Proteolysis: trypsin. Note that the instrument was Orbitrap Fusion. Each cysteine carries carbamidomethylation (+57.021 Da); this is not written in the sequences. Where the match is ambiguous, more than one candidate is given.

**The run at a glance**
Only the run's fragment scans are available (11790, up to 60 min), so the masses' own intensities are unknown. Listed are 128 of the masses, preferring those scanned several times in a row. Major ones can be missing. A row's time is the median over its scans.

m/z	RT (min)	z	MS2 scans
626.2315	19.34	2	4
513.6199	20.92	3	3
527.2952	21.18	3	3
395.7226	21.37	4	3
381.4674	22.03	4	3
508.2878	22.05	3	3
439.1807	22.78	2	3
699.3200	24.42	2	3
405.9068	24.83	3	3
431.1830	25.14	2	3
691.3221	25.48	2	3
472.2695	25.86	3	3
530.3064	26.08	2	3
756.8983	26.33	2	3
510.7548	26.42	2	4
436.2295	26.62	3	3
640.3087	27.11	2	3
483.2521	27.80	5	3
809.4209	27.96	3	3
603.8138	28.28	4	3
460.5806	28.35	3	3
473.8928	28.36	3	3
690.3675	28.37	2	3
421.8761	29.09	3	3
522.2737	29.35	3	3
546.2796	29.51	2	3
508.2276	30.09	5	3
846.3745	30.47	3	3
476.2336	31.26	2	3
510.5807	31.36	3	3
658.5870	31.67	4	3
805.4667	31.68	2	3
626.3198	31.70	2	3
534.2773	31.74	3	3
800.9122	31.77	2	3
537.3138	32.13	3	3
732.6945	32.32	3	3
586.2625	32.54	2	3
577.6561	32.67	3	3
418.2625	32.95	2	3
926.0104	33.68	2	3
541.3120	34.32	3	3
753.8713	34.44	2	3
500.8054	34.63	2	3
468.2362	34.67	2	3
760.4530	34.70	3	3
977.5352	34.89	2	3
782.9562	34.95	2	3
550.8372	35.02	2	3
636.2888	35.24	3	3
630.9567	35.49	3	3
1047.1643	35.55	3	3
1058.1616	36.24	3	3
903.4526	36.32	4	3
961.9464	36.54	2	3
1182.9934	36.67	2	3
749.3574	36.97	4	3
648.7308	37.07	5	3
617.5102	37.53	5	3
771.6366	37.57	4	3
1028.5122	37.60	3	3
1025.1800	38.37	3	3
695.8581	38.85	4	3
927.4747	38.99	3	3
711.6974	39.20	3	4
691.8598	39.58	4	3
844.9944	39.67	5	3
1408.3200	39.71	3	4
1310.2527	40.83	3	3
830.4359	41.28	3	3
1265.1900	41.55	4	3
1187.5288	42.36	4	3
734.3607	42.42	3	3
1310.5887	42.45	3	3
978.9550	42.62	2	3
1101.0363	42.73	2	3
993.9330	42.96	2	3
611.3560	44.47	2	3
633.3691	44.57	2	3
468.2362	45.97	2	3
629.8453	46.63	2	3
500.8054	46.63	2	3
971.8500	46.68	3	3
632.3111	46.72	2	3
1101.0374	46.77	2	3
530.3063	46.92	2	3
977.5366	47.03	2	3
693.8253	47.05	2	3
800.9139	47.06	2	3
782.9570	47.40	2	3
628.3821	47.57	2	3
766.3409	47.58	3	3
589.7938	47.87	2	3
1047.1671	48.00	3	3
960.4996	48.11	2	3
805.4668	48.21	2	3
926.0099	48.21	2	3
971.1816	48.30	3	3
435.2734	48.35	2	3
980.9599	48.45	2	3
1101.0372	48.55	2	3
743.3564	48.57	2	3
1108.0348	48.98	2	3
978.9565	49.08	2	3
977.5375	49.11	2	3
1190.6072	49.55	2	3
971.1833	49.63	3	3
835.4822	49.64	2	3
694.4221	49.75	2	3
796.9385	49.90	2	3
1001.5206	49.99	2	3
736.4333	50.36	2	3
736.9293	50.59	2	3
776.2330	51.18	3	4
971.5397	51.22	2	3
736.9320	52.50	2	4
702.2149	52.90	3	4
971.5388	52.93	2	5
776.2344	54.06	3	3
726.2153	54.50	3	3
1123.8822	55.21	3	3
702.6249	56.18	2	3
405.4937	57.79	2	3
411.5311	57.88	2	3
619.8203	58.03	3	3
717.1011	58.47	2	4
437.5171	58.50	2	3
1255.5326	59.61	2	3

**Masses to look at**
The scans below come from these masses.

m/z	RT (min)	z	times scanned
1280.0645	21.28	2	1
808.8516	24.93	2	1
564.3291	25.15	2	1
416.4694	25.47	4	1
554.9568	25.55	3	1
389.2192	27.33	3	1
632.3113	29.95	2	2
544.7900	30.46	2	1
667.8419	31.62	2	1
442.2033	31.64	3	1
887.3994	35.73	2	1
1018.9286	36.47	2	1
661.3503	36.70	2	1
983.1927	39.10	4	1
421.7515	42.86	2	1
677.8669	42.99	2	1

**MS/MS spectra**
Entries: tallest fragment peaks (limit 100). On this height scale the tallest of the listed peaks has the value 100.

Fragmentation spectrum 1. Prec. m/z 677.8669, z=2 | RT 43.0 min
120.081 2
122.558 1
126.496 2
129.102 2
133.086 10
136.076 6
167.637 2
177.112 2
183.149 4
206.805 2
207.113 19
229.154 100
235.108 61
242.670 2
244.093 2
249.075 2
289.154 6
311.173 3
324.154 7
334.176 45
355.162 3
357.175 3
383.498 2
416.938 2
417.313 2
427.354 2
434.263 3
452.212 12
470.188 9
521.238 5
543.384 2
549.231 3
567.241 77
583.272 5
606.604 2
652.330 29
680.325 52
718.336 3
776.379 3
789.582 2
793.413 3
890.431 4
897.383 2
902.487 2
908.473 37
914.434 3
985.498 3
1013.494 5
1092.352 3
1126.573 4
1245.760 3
Assignment: SFVIPPEQDIPI
Certainty: good
Peak assignments:
120.08,immonium F
207.11,a2
229.15,y2
235.11,b2
244.09,int. QD
324.15,int. PPE
334.18,b3
355.16,int. PEQ
357.18,int. QDI
452.21,int. PPEQ
470.19,int. PEQD
567.24,int. PPEQD
583.27,int. PEQDI
680.33,int. PPEQDI
793.41,y7-18
908.47,y8
985.50,a9
1013.49,b9
1126.57,b10

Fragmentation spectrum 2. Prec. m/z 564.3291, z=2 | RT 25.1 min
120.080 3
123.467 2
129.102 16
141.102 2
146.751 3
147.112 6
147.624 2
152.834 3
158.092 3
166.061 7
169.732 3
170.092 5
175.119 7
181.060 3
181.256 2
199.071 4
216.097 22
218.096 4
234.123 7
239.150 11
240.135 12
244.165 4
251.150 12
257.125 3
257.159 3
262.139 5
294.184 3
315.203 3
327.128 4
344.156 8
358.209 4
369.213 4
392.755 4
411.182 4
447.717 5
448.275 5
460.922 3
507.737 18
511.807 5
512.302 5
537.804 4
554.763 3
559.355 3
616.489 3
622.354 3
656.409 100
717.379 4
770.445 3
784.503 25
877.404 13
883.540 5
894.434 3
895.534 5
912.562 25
Assignment: SQQKPASLIR
Certainty: good
Peak assignments:
158.09,y1-17
175.12,y1
199.07,b2-17
216.10,b2
257.13,int. QQ
257.16,int. QK
327.13,b3-17
344.16,b3
369.21,int. PASL
392.76,y7^2+
448.28,y8-17^2+
511.81,y9-18^2+
512.30,y9-17^2+
559.36,y5
656.41,y6
784.50,y7
895.53,y8-17
912.56,y8

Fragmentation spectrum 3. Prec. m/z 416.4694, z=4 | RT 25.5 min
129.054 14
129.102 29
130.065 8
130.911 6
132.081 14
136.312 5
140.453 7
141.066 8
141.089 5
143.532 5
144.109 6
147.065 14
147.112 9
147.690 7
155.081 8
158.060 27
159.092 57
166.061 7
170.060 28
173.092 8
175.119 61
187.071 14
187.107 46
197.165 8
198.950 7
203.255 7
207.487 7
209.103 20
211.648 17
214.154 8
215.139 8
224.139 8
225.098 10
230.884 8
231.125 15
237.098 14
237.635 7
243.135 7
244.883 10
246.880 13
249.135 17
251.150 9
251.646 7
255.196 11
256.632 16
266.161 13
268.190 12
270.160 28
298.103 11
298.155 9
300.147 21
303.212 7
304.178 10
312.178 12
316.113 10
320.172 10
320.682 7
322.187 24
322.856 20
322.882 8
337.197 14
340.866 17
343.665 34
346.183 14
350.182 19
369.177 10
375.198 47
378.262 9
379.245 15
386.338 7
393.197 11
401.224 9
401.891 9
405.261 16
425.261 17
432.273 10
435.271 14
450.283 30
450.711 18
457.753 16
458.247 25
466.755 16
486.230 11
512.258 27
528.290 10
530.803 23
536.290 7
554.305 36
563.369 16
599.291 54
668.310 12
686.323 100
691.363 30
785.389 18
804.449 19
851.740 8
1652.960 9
Assignment: KHALLEADVSSHAER
Certainty: firm
Peak assignments:
175.12,y1
249.14,b2-17
256.63,y4^2+
266.16,b2
298.10,int. EAD-18
300.15,y5^2+
316.11,int. EAD
320.17,b3-17
322.19,int. HAL
337.20,b3
343.67,y6^2+
350.18,y13^4+
375.20,y3
393.20,y7^2+
432.27,b4-18
435.27,int. HALL
450.28,b4
450.71,y8^2+
486.23,y9^2+
512.26,y4
563.37,b5
599.29,y5
668.31,y6-18
686.32,y6
785.39,y7

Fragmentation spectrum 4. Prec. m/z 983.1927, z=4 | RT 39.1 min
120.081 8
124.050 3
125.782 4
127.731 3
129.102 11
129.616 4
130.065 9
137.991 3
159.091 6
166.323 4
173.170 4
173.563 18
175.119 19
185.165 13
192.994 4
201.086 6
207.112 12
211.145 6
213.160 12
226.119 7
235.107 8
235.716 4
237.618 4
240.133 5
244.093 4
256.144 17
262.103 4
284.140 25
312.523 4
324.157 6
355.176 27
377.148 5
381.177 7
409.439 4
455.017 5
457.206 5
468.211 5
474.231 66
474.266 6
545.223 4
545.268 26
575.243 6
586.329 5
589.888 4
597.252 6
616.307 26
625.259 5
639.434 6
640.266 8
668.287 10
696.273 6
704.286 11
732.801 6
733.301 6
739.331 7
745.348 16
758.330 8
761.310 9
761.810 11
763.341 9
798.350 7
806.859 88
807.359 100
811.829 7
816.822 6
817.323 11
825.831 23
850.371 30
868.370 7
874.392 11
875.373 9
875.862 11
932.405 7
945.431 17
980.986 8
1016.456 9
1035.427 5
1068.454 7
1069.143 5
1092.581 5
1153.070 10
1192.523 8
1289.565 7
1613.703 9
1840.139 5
Assignment: unknown

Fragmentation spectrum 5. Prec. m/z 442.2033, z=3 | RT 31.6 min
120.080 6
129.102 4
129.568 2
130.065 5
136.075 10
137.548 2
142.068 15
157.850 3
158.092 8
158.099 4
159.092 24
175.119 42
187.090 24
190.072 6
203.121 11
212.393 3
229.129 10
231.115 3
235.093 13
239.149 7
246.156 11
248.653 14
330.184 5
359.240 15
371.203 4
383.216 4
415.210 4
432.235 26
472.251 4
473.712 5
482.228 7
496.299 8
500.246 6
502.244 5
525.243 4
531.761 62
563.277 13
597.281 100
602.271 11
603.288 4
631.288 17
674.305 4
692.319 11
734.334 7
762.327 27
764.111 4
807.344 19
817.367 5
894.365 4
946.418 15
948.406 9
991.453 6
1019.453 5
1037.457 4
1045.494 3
Assignment: MMVRDEMWAR
Certainty: firm
Peak assignments:
158.09,y1-17
159.09,immonium W
175.12,y1
203.12,int. MV-28
229.13,y2-17
231.12,int. MV
235.09,a2
246.16,y2
371.20,int. VRD
415.21,y3-17
432.24,y3
473.71,y7-17^2+
482.23,y7^2+
500.25,b4-18
502.24,int. MVRD
531.76,y8^2+
563.28,y4
597.28,y9^2+
674.31,y5-18
692.32,y5
734.33,a6
762.33,b6
807.34,y6
946.42,y7-17
1045.49,y8-17

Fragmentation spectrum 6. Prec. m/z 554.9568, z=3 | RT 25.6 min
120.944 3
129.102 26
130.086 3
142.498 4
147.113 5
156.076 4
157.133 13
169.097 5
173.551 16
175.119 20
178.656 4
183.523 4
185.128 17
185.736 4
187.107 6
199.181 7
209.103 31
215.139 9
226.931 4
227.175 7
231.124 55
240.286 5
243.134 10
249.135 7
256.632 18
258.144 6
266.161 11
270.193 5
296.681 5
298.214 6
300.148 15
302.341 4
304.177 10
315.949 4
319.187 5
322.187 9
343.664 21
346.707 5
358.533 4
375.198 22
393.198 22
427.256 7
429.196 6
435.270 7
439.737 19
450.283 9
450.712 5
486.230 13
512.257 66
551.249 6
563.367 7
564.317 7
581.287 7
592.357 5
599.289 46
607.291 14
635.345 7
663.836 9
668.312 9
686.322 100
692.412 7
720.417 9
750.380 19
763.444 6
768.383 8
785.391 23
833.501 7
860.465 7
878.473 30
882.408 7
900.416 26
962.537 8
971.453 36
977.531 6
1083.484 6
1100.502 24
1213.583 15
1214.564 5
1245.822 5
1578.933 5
Same neutral mass as scan 3, in a different charge state and at about the same time. The peaks in common include that scan's y5, y5^2+, y6, y6^2+, y7, y7^2+, y8^2+ and y9^2+.
Assignment: KHALLEADVSSHAER
Certainty: firm
Peak assignments:
157.13,int. AL-28
169.10,int. VS-18
175.12,y1
185.13,int. AL
187.11,int. VS
199.18,int. LL-28
209.10,int. HA
215.14,int. LE-28
227.18,int. LL
243.13,int. LE
249.14,b2-17
256.63,y4^2+
266.16,b2
298.21,int. ALL
300.15,y5^2+
319.19,b3-18
322.19,int. HAL
343.66,y6^2+
346.71,b6^2+
375.20,y3
393.20,y7^2+
427.26,int. ALLE
429.20,int. LEAD
435.27,int. HALL
439.74,b8^2+
450.28,b4
450.71,y8^2+
486.23,y9^2+
512.26,y4
563.37,b5
599.29,y5
607.29,y11^2+
663.84,y12^2+
668.31,y6-18
686.32,y6
692.41,b6
763.44,b7
785.39,y7
860.47,b8-18
878.47,b8
882.41,y8-18
900.42,y8
971.45,y9
977.53,b9
1100.50,y10
1213.58,y11

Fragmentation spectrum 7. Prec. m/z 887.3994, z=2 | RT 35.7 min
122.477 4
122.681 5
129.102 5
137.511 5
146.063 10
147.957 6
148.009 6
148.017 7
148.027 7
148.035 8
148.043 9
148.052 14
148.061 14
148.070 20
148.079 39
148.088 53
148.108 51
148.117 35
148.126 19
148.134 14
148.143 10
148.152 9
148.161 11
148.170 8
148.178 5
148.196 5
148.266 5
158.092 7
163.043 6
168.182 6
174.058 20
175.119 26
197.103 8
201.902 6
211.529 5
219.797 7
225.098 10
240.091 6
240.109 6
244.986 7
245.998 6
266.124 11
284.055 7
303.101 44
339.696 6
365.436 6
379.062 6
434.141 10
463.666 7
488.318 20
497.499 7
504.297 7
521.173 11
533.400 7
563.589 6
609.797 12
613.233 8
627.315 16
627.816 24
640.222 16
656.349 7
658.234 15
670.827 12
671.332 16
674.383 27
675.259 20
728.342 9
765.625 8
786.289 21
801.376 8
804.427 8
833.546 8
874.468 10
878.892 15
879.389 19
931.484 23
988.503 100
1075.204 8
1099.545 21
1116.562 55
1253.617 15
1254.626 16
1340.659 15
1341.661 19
Assignment: (ac)-MEMSHQGGAEGESLLR
Certainty: firm
Peak assignments:
146.06,a1
158.09,y1-17
174.06,b1
175.12,y1
197.10,int. SH-28
225.10,int. SH
266.12,int. HQ
303.10,b2
434.14,b3
488.32,y4
521.17,b4
627.32,y12^2+
627.82,y12^2+ isotope
640.22,b5-18
658.23,b5
670.83,y13^2+
671.33,y13^2+ isotope
674.38,y6
786.29,b6
874.47,y8
878.89,parent-17^2+
879.39,parent-17^2+ isotope
931.48,y9
988.50,y10
1099.55,y11-17
1116.56,y11
1253.62,y12
1254.63,y12 isotope
1340.66,y13
1341.66,y13 isotope

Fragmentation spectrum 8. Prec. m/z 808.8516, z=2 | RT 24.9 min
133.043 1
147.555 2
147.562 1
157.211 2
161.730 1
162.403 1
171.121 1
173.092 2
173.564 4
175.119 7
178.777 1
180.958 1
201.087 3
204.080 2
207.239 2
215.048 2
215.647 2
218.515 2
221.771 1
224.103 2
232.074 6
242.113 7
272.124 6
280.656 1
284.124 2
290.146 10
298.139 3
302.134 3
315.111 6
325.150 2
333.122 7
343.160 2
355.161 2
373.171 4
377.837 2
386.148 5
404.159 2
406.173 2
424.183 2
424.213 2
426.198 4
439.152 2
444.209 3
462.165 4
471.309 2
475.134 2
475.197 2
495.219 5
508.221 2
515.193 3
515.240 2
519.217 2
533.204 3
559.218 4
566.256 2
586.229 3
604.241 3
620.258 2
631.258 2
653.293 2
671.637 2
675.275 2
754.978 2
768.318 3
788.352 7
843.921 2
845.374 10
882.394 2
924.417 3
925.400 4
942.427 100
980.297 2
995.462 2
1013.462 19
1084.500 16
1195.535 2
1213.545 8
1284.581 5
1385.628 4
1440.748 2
Assignment: ACTAEAAPGPATNDDR
Certainty: firm
Peak assignments:
133.04,immonium C(cam)
173.09,int. TA
175.12,y1
201.09,int. AE
204.08,a2
232.07,b2
272.12,int. AEA
284.12,int. TAE-18
290.15,y2
302.13,int. TAE
315.11,b3-18
333.12,b3
343.16,int. AEAA
373.17,int. TAEA
386.15,b4-18
404.16,b4
462.17,int. CTAE
515.19,b5-18
519.22,y4
533.20,b5
586.23,b6-18
604.24,b6
620.26,y5
675.28,b7
788.35,y7
845.37,y8
924.42,y9-18
925.40,y9-17
942.43,y9
995.46,y10-18
1013.46,y10
1084.50,y11
1195.54,y12-18
1213.55,y12
1284.58,y13
1385.63,y14

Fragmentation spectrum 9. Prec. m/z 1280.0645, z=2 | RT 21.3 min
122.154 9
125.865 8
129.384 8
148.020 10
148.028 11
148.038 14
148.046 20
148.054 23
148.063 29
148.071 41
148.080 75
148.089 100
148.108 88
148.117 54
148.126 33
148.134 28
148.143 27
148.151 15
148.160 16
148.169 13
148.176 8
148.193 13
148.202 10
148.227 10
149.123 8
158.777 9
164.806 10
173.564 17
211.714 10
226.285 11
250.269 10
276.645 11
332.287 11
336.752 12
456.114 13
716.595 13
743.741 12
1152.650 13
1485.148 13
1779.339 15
Assignment: no reliable match

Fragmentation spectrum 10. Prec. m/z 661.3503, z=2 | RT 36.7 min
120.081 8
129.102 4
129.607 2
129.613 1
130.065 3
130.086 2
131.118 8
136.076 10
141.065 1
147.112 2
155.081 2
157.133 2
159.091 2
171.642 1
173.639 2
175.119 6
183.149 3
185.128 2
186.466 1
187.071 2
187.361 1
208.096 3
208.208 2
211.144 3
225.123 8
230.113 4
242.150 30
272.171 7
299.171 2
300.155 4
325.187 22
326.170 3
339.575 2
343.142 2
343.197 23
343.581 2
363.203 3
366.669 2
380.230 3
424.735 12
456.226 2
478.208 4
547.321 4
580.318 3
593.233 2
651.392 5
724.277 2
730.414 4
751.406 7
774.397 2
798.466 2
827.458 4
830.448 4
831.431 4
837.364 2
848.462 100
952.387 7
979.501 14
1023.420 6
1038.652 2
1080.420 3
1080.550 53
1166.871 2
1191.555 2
Assignment: IQTMPGFASTLR
Certainty: firm
Peak assignments:
120.08,immonium F
155.08,int. PG
175.12,y1
225.12,b2-17
230.11,int. QT
242.15,b2
325.19,b3-18
326.17,b3-17
343.20,b3
424.74,y8^2+
456.23,b4-18
547.32,y5
751.41,y7
830.45,y8-18
831.43,y8-17
848.46,y8
979.50,y9
1080.55,y10

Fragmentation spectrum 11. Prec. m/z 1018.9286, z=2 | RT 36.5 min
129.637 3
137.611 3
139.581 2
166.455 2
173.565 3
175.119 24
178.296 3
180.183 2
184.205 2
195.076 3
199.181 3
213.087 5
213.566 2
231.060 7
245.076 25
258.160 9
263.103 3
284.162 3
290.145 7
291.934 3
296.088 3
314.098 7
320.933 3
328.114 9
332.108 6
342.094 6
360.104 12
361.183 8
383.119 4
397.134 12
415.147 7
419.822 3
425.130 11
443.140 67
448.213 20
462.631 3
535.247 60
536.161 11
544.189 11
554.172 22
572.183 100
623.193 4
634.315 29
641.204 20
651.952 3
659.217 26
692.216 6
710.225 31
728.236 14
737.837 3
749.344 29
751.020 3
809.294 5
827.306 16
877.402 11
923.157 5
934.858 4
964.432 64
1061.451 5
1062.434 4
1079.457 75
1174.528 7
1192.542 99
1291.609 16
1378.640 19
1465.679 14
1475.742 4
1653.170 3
Assignment: (pyro)-QTDDESSVLDSQDVSSADR
Certainty: firm
Peak assignments:
175.12,y1
195.08,b2-18
213.09,b2
231.06,int. DD
245.08,int. DE
290.15,y2
314.10,int. TDD-18
328.11,b3
332.11,int. TDD
342.09,int. DDE-18
360.10,int. DDE
361.18,y3
415.15,a4
425.13,b4-18
443.14,b4
448.21,y4
535.25,y5
544.19,a5
554.17,b5-18
572.18,b5
634.32,y6
641.20,b6-18
659.22,b6
728.24,b7-18
749.34,y7
827.31,b8-18
877.40,y8
964.43,y9
1061.45,y10-18
1062.43,y10-17
1079.46,y10
1174.53,y11-18
1192.54,y11
1291.61,y12
1378.64,y13
1465.68,y14

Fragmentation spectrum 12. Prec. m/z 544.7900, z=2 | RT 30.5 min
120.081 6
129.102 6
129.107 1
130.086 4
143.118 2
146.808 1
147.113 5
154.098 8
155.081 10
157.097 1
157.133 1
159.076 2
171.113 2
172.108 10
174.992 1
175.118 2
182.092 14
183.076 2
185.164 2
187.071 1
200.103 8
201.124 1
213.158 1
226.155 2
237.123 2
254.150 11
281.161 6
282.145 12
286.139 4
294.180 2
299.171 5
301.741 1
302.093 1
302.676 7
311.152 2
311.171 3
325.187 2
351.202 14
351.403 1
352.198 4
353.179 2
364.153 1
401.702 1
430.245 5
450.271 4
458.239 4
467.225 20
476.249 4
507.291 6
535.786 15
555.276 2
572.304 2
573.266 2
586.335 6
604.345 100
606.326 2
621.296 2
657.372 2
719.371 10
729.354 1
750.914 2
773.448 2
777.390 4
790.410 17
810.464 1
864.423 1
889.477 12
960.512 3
Assignment: QAVADPGVGFK
Certainty: firm
Peak assignments:
120.08,immonium F
129.10,y1-18
130.09,y1-17
143.12,int. AV-28
147.11,y1
155.08,int. PG
157.10,int. GV
159.08,int. AD-28
171.11,int. AV
172.11,a2
182.09,b2-18
183.08,b2-17
187.07,int. AD
200.10,b2
254.15,y5^2+
281.16,b3-18
282.15,b3-17
286.14,int. VAD
294.18,y2
299.17,b3
302.68,y6^2+
311.17,int. PGVG
351.20,y3
352.20,b4-18
353.18,b4-17
450.27,y4
458.24,int. PGVGF
467.23,b5-18
507.29,y5
535.79,parent-18^2+
604.35,y6
621.30,b7-18
719.37,y7
777.39,b9-18
790.41,y8
889.48,y9
960.51,y10

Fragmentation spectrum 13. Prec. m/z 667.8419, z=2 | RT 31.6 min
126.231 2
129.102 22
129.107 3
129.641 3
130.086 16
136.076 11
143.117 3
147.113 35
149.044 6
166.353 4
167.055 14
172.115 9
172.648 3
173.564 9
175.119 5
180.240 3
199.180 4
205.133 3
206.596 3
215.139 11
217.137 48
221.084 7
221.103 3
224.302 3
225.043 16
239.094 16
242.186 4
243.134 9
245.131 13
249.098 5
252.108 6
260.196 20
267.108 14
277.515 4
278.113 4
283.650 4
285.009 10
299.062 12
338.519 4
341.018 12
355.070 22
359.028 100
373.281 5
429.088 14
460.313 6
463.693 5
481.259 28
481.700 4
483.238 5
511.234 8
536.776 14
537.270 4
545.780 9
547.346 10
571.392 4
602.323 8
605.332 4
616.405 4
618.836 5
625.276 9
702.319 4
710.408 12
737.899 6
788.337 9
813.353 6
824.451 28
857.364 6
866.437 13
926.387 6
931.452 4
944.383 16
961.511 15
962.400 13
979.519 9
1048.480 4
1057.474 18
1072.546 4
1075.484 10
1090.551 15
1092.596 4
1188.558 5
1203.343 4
Assignment: MLEHNYSSLLK
Certainty: firm
Peak assignments:
129.10,y1-18
130.09,y1-17
136.08,immonium Y
147.11,y1
215.14,int. LE-28
217.14,a2
242.19,y2-18
243.13,int. LE
245.13,b2
249.10,int. EH-18
252.11,int. HN
260.20,y2
267.11,int. EH
278.11,int. NY
373.28,y3
460.31,y4
481.26,y8^2+
481.70,b8^2+
483.24,a4
511.23,b4
536.78,y9-18^2+
537.27,y9-17^2+
545.78,y9^2+
547.35,y5
602.32,y10^2+
625.28,b5
710.41,y6
788.34,b6
824.45,y7
857.36,b7-18
944.38,b8-18
961.51,y8
962.40,b8
1057.47,b9-18
1072.55,y9-18
1075.48,b9
1090.55,y9

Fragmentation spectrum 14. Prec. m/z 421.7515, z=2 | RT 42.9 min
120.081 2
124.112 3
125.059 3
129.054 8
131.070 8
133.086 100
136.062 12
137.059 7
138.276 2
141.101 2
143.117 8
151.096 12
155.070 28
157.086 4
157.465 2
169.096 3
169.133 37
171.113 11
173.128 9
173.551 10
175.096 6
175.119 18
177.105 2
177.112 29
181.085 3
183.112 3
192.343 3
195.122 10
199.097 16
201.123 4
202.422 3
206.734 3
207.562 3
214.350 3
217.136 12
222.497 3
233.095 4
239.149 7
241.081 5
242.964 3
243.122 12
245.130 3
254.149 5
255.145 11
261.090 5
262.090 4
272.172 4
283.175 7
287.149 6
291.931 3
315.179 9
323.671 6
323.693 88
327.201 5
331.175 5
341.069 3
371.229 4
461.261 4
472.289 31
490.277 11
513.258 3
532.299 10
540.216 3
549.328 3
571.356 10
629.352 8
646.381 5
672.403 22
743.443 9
Assignment: none found

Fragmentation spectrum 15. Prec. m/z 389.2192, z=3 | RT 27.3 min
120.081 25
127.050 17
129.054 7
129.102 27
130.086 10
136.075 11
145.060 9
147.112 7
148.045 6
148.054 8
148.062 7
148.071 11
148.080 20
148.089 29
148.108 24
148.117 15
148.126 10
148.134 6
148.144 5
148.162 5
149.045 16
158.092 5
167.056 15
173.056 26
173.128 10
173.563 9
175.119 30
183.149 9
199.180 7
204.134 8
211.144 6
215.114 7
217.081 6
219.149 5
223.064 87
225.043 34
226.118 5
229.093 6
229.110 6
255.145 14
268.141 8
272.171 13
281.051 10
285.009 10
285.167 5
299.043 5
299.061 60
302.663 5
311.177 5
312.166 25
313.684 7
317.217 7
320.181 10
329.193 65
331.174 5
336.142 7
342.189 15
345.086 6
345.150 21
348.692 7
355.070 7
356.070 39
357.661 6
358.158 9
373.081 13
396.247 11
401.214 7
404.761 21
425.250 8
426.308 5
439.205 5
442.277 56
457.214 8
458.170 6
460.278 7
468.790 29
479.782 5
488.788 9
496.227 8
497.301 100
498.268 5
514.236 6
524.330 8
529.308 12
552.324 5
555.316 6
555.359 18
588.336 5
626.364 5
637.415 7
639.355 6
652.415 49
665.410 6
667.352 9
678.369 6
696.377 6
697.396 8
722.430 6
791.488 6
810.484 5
Assignment: GN(deam)GQRPLLGPR
Certainty: firm
Peak assignments:
145.06,a2
158.09,y1-17
173.06,b2
175.12,y1
255.15,y2-17
272.17,y2
312.17,y3-17
329.19,y3
342.19,int. GQR
396.25,y7-17^2+
404.76,y7^2+
425.25,y4-17
442.28,y4
457.21,int. N(deam)GQR
460.28,y8-17^2+
468.79,y8^2+
488.79,y9-17^2+
496.23,b5-18
497.30,y9^2+
514.24,b5
555.36,y5
652.42,y6
791.49,y7-17

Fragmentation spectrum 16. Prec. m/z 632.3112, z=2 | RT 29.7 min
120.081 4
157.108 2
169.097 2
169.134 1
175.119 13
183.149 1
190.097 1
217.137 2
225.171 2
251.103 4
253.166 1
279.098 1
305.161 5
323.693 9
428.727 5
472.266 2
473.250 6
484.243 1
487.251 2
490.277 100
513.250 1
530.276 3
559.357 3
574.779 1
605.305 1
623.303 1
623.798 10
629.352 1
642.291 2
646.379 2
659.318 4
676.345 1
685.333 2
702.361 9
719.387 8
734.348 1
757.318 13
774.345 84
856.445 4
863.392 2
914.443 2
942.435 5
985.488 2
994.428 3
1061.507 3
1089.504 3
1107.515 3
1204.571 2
Assignment: RLMEEDPAFR
Certainty: firm
Peak assignments:
120.08,immonium F
157.11,y1-18
169.10,int. PA
175.12,y1
253.17,b2-17
305.16,y2-17
472.27,y4-18
473.25,y4-17
490.28,y4
513.25,b4-17
530.28,b4
605.31,y5
623.30,parent-18^2+
623.80,parent-17^2+
642.29,b5-17
659.32,b5
734.35,y6
757.32,b6-17
774.35,b6
863.39,y7
914.44,a8
942.44,b8
994.43,y8
1061.51,a9
1089.50,b9
1107.52,y9

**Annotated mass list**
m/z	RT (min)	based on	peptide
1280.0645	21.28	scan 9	unknown
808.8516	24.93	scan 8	ACTAEAAPGPATNDDR
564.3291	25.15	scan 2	SQQKPASLIR
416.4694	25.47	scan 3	KHALLEADVSSHAER
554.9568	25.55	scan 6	KHALLEADVSSHAER
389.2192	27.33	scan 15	GN(deam)GQRPLLGPR
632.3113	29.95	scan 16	RLMEEDPAFR
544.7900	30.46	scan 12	QAVADPGVGFK
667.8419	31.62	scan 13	MLEHNYSSLLK
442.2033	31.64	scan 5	MMVRDEMWAR
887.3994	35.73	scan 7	(ac)-MEMSHQGGAEGESLLR
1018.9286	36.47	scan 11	(pyro)-QTDDESSVLDSQDVSSADR
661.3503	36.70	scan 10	IQTMPGFASTLR
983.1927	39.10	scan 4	unknown
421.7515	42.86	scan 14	unknown
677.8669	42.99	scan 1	SFVIPPEQDIPI